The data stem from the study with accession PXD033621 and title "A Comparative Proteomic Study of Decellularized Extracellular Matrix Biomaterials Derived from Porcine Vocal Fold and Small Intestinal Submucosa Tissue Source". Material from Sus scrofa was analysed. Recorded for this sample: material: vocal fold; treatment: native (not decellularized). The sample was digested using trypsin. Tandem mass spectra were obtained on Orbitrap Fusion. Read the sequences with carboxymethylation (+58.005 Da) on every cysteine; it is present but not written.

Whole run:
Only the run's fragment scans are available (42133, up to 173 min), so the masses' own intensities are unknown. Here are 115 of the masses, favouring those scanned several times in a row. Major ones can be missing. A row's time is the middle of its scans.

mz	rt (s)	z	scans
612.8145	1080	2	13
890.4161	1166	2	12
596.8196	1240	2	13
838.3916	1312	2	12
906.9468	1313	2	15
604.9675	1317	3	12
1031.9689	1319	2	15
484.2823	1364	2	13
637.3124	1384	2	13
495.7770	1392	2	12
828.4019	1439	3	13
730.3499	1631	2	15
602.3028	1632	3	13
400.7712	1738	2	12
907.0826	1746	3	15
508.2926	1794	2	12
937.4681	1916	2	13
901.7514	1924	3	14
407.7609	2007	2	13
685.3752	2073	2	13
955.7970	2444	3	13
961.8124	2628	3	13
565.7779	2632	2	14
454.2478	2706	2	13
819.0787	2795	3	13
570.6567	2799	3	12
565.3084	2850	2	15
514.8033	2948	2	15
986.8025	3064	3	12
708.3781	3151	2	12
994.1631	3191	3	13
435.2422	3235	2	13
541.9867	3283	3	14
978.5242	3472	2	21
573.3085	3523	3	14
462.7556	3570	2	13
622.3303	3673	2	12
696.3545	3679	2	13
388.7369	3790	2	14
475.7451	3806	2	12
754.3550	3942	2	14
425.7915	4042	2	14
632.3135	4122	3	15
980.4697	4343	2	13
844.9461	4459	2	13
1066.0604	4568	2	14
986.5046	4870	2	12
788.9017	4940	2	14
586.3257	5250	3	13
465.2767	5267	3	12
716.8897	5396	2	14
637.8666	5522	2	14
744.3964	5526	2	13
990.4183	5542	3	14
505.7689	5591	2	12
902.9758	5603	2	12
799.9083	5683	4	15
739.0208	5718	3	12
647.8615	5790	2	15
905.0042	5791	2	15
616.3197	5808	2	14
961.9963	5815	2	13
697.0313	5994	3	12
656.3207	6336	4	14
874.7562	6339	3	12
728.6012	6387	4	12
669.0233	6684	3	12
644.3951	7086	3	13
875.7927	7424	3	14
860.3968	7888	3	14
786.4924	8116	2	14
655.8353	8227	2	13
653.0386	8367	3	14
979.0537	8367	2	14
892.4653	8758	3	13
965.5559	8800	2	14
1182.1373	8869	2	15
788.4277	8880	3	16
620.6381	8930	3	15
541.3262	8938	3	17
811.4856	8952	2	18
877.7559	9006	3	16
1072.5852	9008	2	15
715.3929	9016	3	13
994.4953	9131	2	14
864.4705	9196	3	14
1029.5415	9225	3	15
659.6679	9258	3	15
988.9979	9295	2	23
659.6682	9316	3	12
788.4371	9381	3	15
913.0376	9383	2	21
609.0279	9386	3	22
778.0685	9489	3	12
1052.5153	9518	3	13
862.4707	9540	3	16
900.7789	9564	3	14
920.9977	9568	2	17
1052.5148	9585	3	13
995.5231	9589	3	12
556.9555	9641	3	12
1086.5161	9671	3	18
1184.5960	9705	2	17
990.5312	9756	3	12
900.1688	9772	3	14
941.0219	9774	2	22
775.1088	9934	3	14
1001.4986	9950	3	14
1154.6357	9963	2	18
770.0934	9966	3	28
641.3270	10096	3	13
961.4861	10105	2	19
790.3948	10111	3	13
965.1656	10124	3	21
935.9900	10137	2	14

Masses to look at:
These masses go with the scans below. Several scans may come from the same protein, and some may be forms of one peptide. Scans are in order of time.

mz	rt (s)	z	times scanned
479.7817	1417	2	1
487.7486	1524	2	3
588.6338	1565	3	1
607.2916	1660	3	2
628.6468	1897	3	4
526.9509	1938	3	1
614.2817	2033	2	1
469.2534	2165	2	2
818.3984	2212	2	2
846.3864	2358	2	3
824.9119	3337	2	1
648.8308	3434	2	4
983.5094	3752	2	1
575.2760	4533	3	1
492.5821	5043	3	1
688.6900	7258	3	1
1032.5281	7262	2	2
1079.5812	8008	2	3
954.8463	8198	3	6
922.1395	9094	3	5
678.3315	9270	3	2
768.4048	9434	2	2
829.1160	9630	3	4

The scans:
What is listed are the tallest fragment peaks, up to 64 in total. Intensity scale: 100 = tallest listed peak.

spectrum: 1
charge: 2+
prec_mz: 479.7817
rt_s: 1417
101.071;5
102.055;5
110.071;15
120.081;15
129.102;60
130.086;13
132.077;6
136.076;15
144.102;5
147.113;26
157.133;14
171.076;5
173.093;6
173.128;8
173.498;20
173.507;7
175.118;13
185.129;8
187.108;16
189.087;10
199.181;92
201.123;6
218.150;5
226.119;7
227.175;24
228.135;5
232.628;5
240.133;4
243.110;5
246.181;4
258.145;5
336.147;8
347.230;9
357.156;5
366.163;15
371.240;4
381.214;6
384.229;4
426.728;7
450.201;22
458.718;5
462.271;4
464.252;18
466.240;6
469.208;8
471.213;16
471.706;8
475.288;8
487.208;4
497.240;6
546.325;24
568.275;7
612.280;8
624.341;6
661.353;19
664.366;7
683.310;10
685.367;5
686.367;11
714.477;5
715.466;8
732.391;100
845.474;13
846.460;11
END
Candidate: IIADAGATVK (confidence 99%)
Source protein: Laminin subunit alpha-2 (A0A8D1EP26)
Matched peaks:
  129.102 y1-18
  130.086 y1-17
  147.113 y1
  199.181 a2
  227.175 b2
  246.181 y2
  347.230 y3
  475.288 y5
  546.325 y6
  661.353 y7
  732.391 y8
  845.474 y9

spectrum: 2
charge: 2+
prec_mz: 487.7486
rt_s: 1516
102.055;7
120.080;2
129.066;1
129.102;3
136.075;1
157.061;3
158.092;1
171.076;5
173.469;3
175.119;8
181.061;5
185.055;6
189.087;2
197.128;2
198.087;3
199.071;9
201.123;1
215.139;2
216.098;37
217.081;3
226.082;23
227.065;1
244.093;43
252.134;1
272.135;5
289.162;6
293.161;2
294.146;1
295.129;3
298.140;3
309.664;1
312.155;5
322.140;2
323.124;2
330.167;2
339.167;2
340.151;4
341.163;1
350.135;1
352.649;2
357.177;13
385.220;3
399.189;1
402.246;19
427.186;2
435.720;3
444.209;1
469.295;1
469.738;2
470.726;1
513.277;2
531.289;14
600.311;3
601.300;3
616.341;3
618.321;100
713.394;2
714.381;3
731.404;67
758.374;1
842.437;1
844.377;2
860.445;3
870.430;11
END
Candidate: NEISELNR (confidence 99%)
Source protein: Keratin 8 (KRT4, A0A8D1ZQ85) (or a close relative)
Matched peaks:
  102.055 imm E
  158.092 y1-17
  175.119 y1
  189.087 int(SE-28)
  199.071 int(SE-18)
  201.123 int(IS)
  216.098 a2
  217.081 int(SE)
  226.082 b2-18
  227.065 b2-17
  244.093 b2
  272.135 y2-17
  289.162 y2
  309.664 y5^2
  312.155 int(EIS-18)
  330.167 int(EIS)
  339.167 b3-18
  340.151 b3-17
  357.177 b3
  385.220 y3-17
  402.246 y3
  427.186 b4-17
  444.209 b4
  513.277 y4-18
  531.289 y4
  600.311 y5-18
  601.300 y5-17
  618.321 y5
  713.394 y6-18
  714.381 y6-17
  731.404 y6
  842.437 y7-18
  860.445 y7

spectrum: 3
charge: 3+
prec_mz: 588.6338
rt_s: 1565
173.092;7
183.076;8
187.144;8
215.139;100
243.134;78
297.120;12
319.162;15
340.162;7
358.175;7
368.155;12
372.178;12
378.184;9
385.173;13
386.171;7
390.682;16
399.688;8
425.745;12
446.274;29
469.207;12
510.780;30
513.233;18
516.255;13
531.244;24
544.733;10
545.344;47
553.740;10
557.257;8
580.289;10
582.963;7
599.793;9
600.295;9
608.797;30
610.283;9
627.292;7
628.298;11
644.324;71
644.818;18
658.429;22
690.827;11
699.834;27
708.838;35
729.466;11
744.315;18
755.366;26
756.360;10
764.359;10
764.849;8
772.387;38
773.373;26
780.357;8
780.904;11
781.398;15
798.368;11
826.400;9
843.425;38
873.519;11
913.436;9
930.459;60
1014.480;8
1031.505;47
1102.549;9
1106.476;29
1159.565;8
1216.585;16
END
Candidate: GRPQGFSCGSAIVGGGKK (confidence 90%)
Source protein: Keratin 8 (KRT4, A0A8D1ZQ85) (or a close relative)
Matched peaks:
  446.274 y5
  544.733 b11-18^2
  545.344 y6
  553.740 b11^2
  582.963 prec-17^3
  610.283 b12^2
  658.429 y7
  729.466 y8
  873.519 y10
  1106.476 b11

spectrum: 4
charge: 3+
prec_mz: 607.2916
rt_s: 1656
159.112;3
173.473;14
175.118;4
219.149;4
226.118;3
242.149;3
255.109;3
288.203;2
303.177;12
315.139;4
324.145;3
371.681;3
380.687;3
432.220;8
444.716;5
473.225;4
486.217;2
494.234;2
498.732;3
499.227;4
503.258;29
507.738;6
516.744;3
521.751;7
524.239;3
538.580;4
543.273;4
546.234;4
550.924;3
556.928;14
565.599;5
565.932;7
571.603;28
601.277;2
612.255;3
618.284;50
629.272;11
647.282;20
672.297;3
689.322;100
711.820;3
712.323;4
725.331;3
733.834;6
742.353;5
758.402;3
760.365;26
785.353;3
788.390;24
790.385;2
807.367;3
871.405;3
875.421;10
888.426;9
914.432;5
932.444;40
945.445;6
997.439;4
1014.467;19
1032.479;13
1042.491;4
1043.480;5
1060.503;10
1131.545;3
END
Candidate: KQCQTLQGSVADAEQR (confidence 99%)
Source protein: Keratin 8 (KRT4, A0A8D1ZQ85) (or a close relative)
Matched peaks:
  175.118 y1
  242.149 int(LQ)
  303.177 y2
  315.139 b5-18^2
  324.145 b5^2
  371.681 b6-18^2
  380.687 b6^2
  432.220 y3
  444.716 b7^2
  473.225 b8^2
  503.258 y4
  507.738 b9-18^2
  516.744 b9^2
  521.751 y10-18^2
  546.234 b4
  618.284 y5
  629.272 b5-18
  647.282 b5
  672.297 y6-17
  689.322 y6
  742.353 b6-18
  760.365 b6
  788.390 y7
  871.405 b7-17
  875.421 y8
  888.426 b7
  914.432 y9-18
  932.444 y9
  945.445 b8
  1014.467 b9-18
  1032.479 b9
  1042.491 y10-18
  1043.480 y10-17
  1060.503 y10
  1131.545 b10

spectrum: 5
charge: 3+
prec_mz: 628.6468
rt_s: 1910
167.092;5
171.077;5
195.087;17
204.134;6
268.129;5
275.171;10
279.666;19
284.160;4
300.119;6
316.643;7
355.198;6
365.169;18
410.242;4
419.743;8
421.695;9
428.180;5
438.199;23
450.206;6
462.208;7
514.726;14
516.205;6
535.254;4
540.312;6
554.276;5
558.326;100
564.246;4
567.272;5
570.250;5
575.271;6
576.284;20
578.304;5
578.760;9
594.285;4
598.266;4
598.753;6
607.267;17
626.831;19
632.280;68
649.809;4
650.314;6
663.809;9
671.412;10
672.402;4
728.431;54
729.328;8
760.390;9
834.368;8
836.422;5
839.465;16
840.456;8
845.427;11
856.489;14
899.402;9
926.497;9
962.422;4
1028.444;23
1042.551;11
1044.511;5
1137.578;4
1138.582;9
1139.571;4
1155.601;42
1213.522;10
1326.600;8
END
Candidate: unidentified

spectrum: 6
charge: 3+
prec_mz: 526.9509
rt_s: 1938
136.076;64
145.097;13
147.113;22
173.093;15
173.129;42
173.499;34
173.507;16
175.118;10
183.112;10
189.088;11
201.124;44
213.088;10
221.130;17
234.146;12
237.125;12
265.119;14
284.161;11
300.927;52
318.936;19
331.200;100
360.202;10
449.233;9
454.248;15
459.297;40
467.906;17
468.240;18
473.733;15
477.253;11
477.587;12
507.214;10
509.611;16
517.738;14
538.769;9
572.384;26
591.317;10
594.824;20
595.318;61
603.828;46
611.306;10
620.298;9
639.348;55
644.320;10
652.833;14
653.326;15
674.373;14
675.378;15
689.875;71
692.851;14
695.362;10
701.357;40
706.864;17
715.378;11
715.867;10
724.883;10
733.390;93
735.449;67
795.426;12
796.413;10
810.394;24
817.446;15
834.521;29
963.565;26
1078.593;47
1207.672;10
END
Candidate: ISTAQDEVYLKPSK (confidence 99%)
Source protein: Laminin subunit alpha-2 (A0A8D1EP26)
Matched peaks:
  136.076 imm Y
  145.097 int(TA-28)
  147.113 y1
  173.093 int(TA)
  173.129 a2
  183.112 b2-18
  189.088 int(ST)
  201.124 b2
  234.146 y2
  284.161 b3-18
  331.200 y3
  459.297 y4
  507.214 int(DEVY)
  572.384 y5
  594.824 y10-18^2
  595.318 y10-17^2
  603.828 y10^2
  639.348 y11^2
  689.875 y12^2
  724.883 y13-17^2
  733.390 y13^2
  735.449 y6
  834.521 y7
  963.565 y8
  1078.593 y9

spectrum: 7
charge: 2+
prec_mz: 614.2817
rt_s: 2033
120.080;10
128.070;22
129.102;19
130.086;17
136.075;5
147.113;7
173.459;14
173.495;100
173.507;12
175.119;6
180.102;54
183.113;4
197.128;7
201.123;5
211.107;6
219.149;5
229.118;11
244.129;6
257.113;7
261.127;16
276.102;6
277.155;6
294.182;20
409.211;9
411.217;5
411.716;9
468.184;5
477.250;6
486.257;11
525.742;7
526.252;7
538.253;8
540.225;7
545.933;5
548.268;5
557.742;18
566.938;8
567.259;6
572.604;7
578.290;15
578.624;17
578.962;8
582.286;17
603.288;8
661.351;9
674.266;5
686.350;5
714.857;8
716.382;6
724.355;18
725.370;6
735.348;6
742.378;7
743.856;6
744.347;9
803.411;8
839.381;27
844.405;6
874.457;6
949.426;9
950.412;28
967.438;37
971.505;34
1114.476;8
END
Candidate: IM(ox)QDSVEDFK (confidence 99%)
Source protein: Keratin 8 (KRT4, A0A8D1ZQ85) (or a close relative)
Matched peaks:
  120.080 imm F
  129.102 y1-18
  130.086 y1-17
  147.113 y1
  197.128 b2-64
  261.127 b2
  277.155 y2-17
  294.182 y2
  409.211 y3
  525.742 y9-64^2
  538.253 y4
  557.742 y9^2
  582.286 prec-64^2
  724.355 y6
  839.381 y7
  949.426 y8-18
  950.412 y8-17
  967.438 y8
  1114.476 y9

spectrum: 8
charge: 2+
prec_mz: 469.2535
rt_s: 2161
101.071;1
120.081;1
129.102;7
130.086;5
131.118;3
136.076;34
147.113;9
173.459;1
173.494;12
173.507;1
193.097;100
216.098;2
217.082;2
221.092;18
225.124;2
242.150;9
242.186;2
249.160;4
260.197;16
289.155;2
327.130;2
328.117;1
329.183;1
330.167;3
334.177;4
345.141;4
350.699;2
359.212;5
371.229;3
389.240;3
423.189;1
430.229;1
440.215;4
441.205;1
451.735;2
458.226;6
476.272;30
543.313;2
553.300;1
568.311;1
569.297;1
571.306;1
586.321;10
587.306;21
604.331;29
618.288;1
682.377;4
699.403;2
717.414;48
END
Candidate: GYLQSELK (confidence 99%)
Source protein: Keratin 8 (KRT4, A0A8D1ZQ85) (or a close relative)
Matched peaks:
  101.071 imm Q
  129.102 y1-18
  130.086 y1-17
  136.076 imm Y
  147.113 y1
  193.097 a2
  216.098 int(QS)
  217.082 int(SE)
  221.092 b2
  242.150 int(LQ)
  242.186 y2-18
  260.197 y2
  327.130 int(QSE-18)
  329.183 int(LQS)
  330.167 int(SEL)
  334.177 b3
  345.141 int(QSE)
  350.699 y6-17^2
  359.212 y6^2
  371.229 y3-18
  389.240 y3
  458.226 int(LQSE)
  476.272 y4
  586.321 y5-18
  587.306 y5-17
  604.331 y5
  699.403 y6-18
  717.414 y6

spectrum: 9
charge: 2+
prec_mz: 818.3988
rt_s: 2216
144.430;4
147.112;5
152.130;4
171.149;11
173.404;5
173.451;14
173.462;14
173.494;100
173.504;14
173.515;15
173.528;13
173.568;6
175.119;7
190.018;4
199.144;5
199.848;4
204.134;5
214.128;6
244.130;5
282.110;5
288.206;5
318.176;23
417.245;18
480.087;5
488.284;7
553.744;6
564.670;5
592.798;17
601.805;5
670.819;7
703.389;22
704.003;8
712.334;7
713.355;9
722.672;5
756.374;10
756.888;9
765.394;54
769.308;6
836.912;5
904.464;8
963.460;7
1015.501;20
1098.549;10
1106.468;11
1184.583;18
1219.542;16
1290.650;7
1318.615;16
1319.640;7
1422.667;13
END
Relative to scan 3, the neutral mass is about 128.10 Da lighter. The peaks in common include scan 3's b11 and b11^2. Moved by the same mass: scan 3's y5 to 318.176 (y4 here), y6 to 417.245 (y5 here).
Candidate: GRPQGFSCGSAIVGGGK (confidence 90%)
Source protein: Keratin 8 (KRT4, A0A8D1ZQ85) (or a close relative)
Matched peaks:
  147.112 y1
  204.134 y2
  214.128 b2
  244.130 y3-17
  318.176 y4
  417.245 y5
  553.744 b11^2
  1106.468 b11
  1219.542 b12
  1318.615 b13
  1422.667 y15

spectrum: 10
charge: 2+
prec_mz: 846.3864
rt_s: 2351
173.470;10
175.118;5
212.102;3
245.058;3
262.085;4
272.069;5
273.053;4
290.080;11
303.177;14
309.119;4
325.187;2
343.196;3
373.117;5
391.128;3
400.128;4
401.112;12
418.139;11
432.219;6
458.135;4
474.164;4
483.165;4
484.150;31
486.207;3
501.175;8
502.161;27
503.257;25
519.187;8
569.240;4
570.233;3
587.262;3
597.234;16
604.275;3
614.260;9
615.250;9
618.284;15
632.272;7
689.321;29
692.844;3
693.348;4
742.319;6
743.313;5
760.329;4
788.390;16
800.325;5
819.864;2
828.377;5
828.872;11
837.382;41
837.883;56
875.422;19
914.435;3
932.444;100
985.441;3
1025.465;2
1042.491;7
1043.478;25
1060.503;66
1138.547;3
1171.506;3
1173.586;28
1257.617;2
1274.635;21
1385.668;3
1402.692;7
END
Relative to scan 4, the neutral mass is about 128.09 Da lighter. The peaks in common include that scan's y3, y4, y5, y6, y7, y8, y9 and y10. Shifted by that mass: that scan's b4 to 418.139 (b3 here), b5 to 519.187 (b4 here), b6 to 632.272 (b5 here), b7 to 760.329 (b6 here).
Candidate: QCQTLQGSVADAEQR (confidence 99%)
Source protein: Keratin 8 (KRT4, A0A8D1ZQ85) (or a close relative)
Matched peaks:
  175.118 y1
  262.085 a2
  272.069 b2-18
  273.053 b2-17
  290.080 b2
  303.177 y2
  325.187 int(QTL-18)
  343.196 int(QTL)
  373.117 int(CQT-18)
  391.128 int(CQT)
  400.128 b3-18
  401.112 b3-17
  418.139 b3
  432.219 y3
  501.175 b4-18
  502.161 b4-17
  503.257 y4
  519.187 b4
  604.275 a5
  614.260 b5-18
  615.250 b5-17
  618.284 y5
  632.272 b5
  689.321 y6
  692.844 y13-18^2
  693.348 y13-18^2 M+1
  742.319 b6-18
  760.329 b6
  788.390 y7
  800.325 b7-17
  837.382 prec-18^2
  837.883 prec-18^2 M+1
  875.422 y8
  914.435 y9-18
  932.444 y9
  985.441 b9-18
  1042.491 y10-18
  1043.478 y10-17
  1060.503 y10
  1171.506 b11-18
  1173.586 y11
  1257.617 y12-17
  1274.635 y12
  1385.668 y13-17
  1402.692 y13

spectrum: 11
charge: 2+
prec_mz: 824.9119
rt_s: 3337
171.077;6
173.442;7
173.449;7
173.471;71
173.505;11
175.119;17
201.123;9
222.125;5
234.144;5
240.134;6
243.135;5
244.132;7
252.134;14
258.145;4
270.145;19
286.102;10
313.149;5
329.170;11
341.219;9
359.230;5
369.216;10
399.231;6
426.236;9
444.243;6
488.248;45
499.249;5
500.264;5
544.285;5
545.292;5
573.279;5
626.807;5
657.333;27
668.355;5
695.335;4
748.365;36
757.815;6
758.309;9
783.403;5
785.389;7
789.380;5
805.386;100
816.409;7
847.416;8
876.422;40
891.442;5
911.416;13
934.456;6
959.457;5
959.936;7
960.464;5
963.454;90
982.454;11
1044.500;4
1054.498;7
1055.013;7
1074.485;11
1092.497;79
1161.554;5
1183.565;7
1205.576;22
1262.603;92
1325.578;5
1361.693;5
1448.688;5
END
Candidate: LSSVGLESAGPYPTDR (confidence 99%)
Source protein: Laminin subunit alpha-2 (A0A8D1EP26)
Matched peaks:
  175.119 y1
  201.123 b2
  243.135 int(LE)
  244.132 int(SVG)
  270.145 b3-18
  313.149 int(SAGP)
  369.216 b4-18
  426.236 b5-18
  444.243 b5
  488.248 y4
  668.355 b7-18
  748.365 y6
  805.386 y7
  816.409 prec-17^2
  876.422 y8
  963.454 y9
  1074.485 y10-18
  1092.497 y10
  1205.576 y11
  1262.603 y12
  1448.688 y14

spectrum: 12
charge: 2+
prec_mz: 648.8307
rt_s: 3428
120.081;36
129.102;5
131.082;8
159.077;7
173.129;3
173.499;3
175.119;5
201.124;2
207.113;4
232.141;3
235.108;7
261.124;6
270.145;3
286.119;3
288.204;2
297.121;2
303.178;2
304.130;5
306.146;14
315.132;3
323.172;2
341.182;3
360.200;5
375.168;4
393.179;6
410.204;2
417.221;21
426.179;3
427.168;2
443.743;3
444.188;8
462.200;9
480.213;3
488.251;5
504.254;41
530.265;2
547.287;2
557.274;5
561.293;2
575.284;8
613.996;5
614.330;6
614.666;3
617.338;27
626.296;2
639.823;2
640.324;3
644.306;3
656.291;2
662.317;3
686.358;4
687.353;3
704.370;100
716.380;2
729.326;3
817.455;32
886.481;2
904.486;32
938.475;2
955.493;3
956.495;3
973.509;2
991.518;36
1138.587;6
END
Candidate: SAFSSISLSGGAGR (confidence 99%)
Source protein: Keratin 8 (KRT4, A0A8D1ZQ85) (or a close relative)
Matched peaks:
  120.081 imm F
  131.082 a2
  159.077 b2
  173.129 int(SI-28)
  175.119 y1
  201.124 int(SI)
  207.113 int(FS-28)
  232.141 y2
  235.108 int(FS)
  303.178 y3
  306.146 b3
  360.200 y4
  375.168 b4-18
  393.179 b4
  417.221 y5
  443.743 y10-18^2
  462.200 b5-18
  480.213 b5
  504.254 y6
  575.284 b6-18
  617.338 y7
  639.823 prec-18^2
  640.324 prec-17^2
  662.317 b7-18
  686.358 y8-18
  704.370 y8
  817.455 y9
  886.481 y10-18
  904.486 y10
  973.509 y11-18
  991.518 y11
  1138.587 y12

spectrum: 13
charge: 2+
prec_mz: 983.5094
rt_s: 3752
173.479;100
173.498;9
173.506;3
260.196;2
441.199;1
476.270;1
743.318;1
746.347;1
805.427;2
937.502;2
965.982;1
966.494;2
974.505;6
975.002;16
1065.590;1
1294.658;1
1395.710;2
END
Candidate: QLDTLTNDKGYLQSELK (confidence 90%)
Source protein: Keratin 8 (KRT4, A0A8D1ZQ85) (or a close relative)
Matched peaks:
  260.196 y2
  441.199 b4-17
  476.270 y4
  805.427 y14^2
  937.502 y8
  974.505 prec-18^2
  975.002 prec-17^2
  1065.590 y9
  1294.658 y11
  1395.710 y12

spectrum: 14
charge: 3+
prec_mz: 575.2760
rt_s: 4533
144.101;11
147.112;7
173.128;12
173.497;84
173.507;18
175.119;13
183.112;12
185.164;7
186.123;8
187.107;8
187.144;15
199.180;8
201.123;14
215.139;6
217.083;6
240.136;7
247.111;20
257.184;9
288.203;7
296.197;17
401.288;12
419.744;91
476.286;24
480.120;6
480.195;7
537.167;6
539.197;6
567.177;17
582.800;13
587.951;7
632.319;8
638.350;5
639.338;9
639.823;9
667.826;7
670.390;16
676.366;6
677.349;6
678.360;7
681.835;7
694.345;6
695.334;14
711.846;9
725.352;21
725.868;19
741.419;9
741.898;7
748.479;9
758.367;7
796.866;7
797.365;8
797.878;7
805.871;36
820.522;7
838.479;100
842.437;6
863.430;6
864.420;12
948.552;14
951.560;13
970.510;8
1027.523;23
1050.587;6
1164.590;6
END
Candidate: ICGDIHGQYYDLLR (confidence 99%)
Source protein: a variant or close relative of Serine/threonine-protein phosphatase PP1-beta catalytic subunit (PPP1CB, P61292)
Matched peaks:
  175.119 y1
  247.111 a2
  288.203 y2
  401.288 y3
  582.800 y9^2
  639.338 y10^2
  725.352 y12^2
  796.866 y13-18^2
  797.365 y13-17^2
  805.871 y13^2
  842.437 y6
  970.510 y7
  1027.523 y8
  1164.590 y9

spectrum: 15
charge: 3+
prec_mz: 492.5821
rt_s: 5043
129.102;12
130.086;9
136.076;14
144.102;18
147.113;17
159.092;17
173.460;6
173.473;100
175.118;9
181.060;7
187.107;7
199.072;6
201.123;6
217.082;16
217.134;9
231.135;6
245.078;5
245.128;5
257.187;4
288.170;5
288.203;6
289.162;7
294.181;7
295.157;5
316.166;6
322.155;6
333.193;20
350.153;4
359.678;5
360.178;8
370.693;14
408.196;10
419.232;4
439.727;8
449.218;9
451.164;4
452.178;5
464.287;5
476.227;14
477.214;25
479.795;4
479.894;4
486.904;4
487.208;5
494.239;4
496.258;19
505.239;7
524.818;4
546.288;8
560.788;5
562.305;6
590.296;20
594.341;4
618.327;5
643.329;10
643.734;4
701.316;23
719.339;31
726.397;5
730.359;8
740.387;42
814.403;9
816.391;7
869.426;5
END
Candidate: QDLHLEPFYWK (confidence 99%)
Source protein: Laminin subunit alpha-2 (A0A8D1EP26)
Matched peaks:
  129.102 y1-18
  130.086 y1-17
  136.076 imm Y
  147.113 y1
  159.092 imm W
  217.134 int(PF-28)
  245.128 int(PF)
  295.157 b5-18^2
  316.166 y2-17
  322.155 int(YW-28)
  333.193 y2
  350.153 int(YW)
  359.678 b6-18^2
  360.178 b6-17^2
  370.693 y5^2
  408.196 int(PFY)
  476.227 b4-18
  477.214 b4-17
  486.904 prec-17^3
  494.239 b4
  496.258 y3
  590.296 b5-17
  643.329 y4
  719.339 b6-17
  740.387 y5
  816.391 b7-17
  869.426 y6

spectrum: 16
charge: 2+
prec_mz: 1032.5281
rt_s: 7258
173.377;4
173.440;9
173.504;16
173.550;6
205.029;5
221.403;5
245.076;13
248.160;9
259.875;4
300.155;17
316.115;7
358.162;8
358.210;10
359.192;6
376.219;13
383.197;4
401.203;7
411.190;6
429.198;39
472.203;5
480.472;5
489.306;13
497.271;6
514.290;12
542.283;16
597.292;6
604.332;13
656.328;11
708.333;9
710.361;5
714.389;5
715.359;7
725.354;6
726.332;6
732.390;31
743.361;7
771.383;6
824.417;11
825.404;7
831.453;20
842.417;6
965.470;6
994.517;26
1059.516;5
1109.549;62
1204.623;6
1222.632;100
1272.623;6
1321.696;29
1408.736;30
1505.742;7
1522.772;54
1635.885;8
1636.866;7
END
Candidate: LADEINSVIDYVQDIQTK (confidence 99%)
Source protein: Laminin subunit alpha-2 (A0A8D1EP26)
Matched peaks:
  245.076 int(DE)
  248.160 y2
  300.155 b3
  316.115 int(ADE)
  358.162 int(DEI)
  358.210 y3-18
  359.192 y3-17
  376.219 y3
  401.203 a4
  411.190 b4-18
  429.198 b4
  472.203 int(DEIN)
  489.306 y4
  514.290 a5
  542.283 b5
  604.332 y5
  656.328 b6
  714.389 y6-18
  715.359 y6-17
  725.354 b7-18
  726.332 b7-17
  732.390 y6
  743.361 b7
  824.417 b8-18
  825.404 b8-17
  831.453 y7
  842.417 b8
  994.517 y8
  1109.549 y9
  1204.623 y10-18
  1222.632 y10
  1321.696 y11
  1408.736 y12
  1505.742 y13-17
  1522.772 y13
  1635.885 y14

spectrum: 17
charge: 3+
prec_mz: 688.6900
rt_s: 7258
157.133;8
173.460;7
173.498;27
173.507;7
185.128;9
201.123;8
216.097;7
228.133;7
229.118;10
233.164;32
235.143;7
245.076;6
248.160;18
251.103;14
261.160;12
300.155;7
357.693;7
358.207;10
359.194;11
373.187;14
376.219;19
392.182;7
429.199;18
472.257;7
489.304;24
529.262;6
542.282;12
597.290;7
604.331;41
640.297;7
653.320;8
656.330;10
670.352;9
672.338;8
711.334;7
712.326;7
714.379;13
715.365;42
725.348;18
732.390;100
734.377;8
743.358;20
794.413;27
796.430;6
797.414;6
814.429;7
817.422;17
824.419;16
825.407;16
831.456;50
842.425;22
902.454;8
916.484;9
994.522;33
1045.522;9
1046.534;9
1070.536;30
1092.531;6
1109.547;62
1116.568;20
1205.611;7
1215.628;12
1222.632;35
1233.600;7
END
The same neutral mass as scan 16, at another charge and at about the same time. Recurring here: that scan's y3, y4, y5, y6, y7, y8, y9 and y10.
Candidate: LADEINSVIDYVQDIQTK (confidence 99%)
Source protein: Laminin subunit alpha-2 (A0A8D1EP26)
Matched peaks:
  157.133 a2
  185.128 b2
  201.123 int(ID-28)
  228.133 int(IN)
  229.118 int(ID)
  245.076 int(DE)
  248.160 y2
  300.155 b3
  357.693 y6-18^2
  358.207 y3-18
  359.194 y3-17
  376.219 y3
  392.182 int(IDY)
  429.199 b4
  489.304 y4
  542.282 b5
  604.331 y5
  656.330 b6
  714.379 y6-18
  715.365 y6-17
  725.348 b7-18
  732.390 y6
  743.358 b7
  814.429 y7-17
  824.419 b8-18
  825.407 b8-17
  831.456 y7
  842.425 b8
  994.522 y8
  1070.536 b10
  1092.531 y9-17
  1109.547 y9
  1205.611 y10-17
  1222.632 y10
  1233.600 b11

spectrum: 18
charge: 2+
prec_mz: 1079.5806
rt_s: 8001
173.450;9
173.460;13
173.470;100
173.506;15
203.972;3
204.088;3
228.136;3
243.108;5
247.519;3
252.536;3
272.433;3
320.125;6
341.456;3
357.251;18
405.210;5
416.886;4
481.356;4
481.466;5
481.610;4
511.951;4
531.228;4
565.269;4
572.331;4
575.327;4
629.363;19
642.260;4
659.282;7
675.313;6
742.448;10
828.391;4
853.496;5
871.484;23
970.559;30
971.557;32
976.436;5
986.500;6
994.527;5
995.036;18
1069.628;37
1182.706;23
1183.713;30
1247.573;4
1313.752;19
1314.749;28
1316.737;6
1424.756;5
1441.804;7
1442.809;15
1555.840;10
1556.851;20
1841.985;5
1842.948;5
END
Candidate: AVFN(deam)GLNQMIVVELGTNPLK (confidence 90%); alternatively AVFNGLN(deam)QMIVVELGTNPLK (confidence 10%)
Positional isomers that this scan does not fully resolve.
Source protein: Decorin (DCN, Q9XSD9)
Matched peaks under the best match:
  320.125 int(FN(deam)G)
  357.251 y3
  572.331 y5
  629.363 y6
  742.448 y7
  828.391 b8-17
  871.484 y8
  970.559 y9
  971.557 y9 M+1
  994.527 y18^2
  1069.628 y10
  1182.706 y11
  1183.713 y11 M+1
  1313.752 y12
  1314.749 y12 M+1
  1424.756 y13-17
  1441.804 y13
  1555.840 y14

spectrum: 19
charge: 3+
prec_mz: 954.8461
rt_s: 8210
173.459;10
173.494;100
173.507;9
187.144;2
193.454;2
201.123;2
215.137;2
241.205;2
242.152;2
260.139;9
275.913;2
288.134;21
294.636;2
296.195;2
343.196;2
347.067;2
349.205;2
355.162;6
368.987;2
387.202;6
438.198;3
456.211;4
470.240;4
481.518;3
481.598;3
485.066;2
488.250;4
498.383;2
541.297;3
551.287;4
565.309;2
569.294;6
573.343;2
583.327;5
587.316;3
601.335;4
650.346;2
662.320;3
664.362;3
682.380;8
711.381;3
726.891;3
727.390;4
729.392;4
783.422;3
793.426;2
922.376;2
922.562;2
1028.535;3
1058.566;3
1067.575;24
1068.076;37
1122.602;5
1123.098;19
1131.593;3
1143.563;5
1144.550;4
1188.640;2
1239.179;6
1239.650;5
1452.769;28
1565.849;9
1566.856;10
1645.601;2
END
Candidate: TWVTLQPEQTILPLVDEALQHTTTK (confidence 90%)
Source protein: Laminin subunit alpha-2 (A0A8D1EP26)
Matched peaks:
  260.139 a2
  288.134 b2
  343.196 int(TLQ)
  349.205 y3
  355.162 int(QPE)
  387.202 b3
  456.211 int(PEQT)
  470.240 b4-18
  488.250 b4
  569.294 int(PEQTI)
  573.343 a5
  583.327 b5-18
  587.316 y5
  601.335 b5
  682.380 int(PEQTIL)
  711.381 b6-18
  726.891 y13^2
  727.390 y13^2 M+1
  729.392 b6
  783.422 y14^2
  1028.535 y9
  1058.566 y19-18^2
  1067.575 y19^2
  1068.076 y19^2 M+1
  1122.602 y20-18^2
  1123.098 y20-17^2
  1131.593 y20^2
  1143.563 y10
  1452.769 y13
  1565.849 y14
  1566.856 y14 M+1

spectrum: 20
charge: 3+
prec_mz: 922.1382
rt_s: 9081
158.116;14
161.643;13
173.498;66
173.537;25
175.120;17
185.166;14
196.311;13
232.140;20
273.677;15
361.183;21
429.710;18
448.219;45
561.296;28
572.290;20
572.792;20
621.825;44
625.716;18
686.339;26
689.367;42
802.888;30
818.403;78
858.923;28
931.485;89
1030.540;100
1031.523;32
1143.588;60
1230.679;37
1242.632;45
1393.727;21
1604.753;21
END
Candidate: APPNAYTVTDLVEYSIVIEQLSEGR (confidence 99%)
Source protein: Dolichyl-diphosphooligosaccharide--protein glycosyltransferase 48 kDa subunit (DDOST, Q29381)
Matched peaks:
  175.120 y1
  232.140 y2
  361.183 y3
  448.219 y4
  561.296 y5
  689.367 y6
  818.403 y7
  931.485 y8
  1030.540 y9
  1143.588 b11
  1230.679 y11
  1242.632 b12
  1393.727 y12
  1604.753 b15-17

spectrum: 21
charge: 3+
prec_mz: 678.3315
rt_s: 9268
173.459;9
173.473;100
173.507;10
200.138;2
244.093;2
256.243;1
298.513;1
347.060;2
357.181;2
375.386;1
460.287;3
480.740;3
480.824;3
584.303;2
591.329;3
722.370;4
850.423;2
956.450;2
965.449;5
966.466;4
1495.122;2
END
Candidate: NLQDLQNEIDQMMTALR (confidence 90%)
Source protein: Laminin subunit alpha-2 (A0A8D1EP26)
Matched peaks:
  200.138 a2
  460.287 y4
  584.303 b5
  591.329 y5
  722.370 y6
  850.423 y7
  965.449 y8

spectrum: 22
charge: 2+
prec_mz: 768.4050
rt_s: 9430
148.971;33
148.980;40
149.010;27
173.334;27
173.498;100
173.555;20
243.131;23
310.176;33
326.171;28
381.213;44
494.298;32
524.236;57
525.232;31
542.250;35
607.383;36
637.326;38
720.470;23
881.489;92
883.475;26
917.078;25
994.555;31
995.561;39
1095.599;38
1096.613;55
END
Candidate: (pyro)-QSLETICLLLAYK (confidence 99%)
Source protein: Serine/threonine-protein phosphatase PP1-beta catalytic subunit (PPP1CB, P61292)
Matched peaks:
  310.176 y2
  381.213 y3
  494.298 y4
  524.236 b5-18
  542.250 b5
  607.383 y5
  637.326 b6-18
  720.470 y6
  881.489 y7
  994.555 y8
  1095.599 y9

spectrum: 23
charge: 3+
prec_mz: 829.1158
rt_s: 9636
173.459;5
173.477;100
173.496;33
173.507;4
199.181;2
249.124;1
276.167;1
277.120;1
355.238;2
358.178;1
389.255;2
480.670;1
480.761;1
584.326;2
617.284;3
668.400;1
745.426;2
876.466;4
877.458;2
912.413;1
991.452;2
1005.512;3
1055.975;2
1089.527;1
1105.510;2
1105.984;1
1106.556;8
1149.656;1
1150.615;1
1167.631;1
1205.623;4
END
Candidate: LIQLAEGNLNTLVTEMNELLTR (confidence 90%)
Source protein: Laminin subunit alpha-2 (A0A8D1EP26)
Matched peaks:
  199.181 a2
  276.167 y2
  355.238 b3
  389.255 y3
  668.400 b6
  745.426 y6
  876.466 y7
  1005.512 y8
  1089.527 y9-17
  1106.556 y9
  1150.615 b11-17
  1167.631 b11
  1205.623 y10

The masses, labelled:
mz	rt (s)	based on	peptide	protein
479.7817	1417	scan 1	IIADAGATVK	Laminin subunit alpha-2 (A0A8D1EP26)
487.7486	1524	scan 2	NEISELNR	KRT4 (or a close relative)
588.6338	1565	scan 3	GRPQGFSCGSAIVGGGKK	KRT4 (or a close relative)
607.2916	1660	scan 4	KQCQTLQGSVADAEQR	KRT4 (or a close relative)
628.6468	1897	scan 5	unassigned	-
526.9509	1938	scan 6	ISTAQDEVYLKPSK	Laminin subunit alpha-2 (A0A8D1EP26)
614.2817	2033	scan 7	IM(ox)QDSVEDFK	KRT4 (or a close relative)
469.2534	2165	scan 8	GYLQSELK	KRT4 (or a close relative)
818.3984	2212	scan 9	GRPQGFSCGSAIVGGGK	KRT4 (or a close relative)
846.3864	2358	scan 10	QCQTLQGSVADAEQR	KRT4 (or a close relative)
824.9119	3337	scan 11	LSSVGLESAGPYPTDR	Laminin subunit alpha-2 (A0A8D1EP26)
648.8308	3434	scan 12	SAFSSISLSGGAGR	KRT4 (or a close relative)
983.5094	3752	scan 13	QLDTLTNDKGYLQSELK	KRT4 (or a close relative)
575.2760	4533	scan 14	ICGDIHGQYYDLLR	a variant or close relative of PPP1CB
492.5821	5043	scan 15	QDLHLEPFYWK	Laminin subunit alpha-2 (A0A8D1EP26)
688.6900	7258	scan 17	LADEINSVIDYVQDIQTK	Laminin subunit alpha-2 (A0A8D1EP26)
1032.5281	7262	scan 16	LADEINSVIDYVQDIQTK	Laminin subunit alpha-2 (A0A8D1EP26)
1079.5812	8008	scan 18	AVFN(deam)GLNQMIVVELGTNPLK (site uncertain)	DCN
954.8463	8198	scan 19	TWVTLQPEQTILPLVDEALQHTTTK	Laminin subunit alpha-2 (A0A8D1EP26)
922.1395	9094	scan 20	APPNAYTVTDLVEYSIVIEQLSEGR	DDOST
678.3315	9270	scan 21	NLQDLQNEIDQMMTALR	Laminin subunit alpha-2 (A0A8D1EP26)
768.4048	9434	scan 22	(pyro)-QSLETICLLLAYK	PPP1CB
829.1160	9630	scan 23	LIQLAEGNLNTLVTEMNELLTR	Laminin subunit alpha-2 (A0A8D1EP26)

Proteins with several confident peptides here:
- Scans 1, 6, 11, 15, 16, 17, 19, 21 and 23: 8 peptides of Laminin subunit alpha-2 (A0A8D1EP26). These scans cover residues 639-652, 705-720, 1189-1213, 1231-1241, 1637-1658, 1718-1734, 1850-1867 and 2096-2105 of its 3128 residues.
- Scans 2, 3, 4, 7, 8, 9, 10, 12 and 13: 9 peptides of Keratin 8 (KRT4, A0A8D1ZQ85). These scans cover residues 10-41, 207-233, 362-369 and 383-398 of its 535 residues.
- Scans 14 and 22: 2 peptides of Serine/threonine-protein phosphatase PP1-beta catalytic subunit (PPP1CB, P61292) or of its close relatives.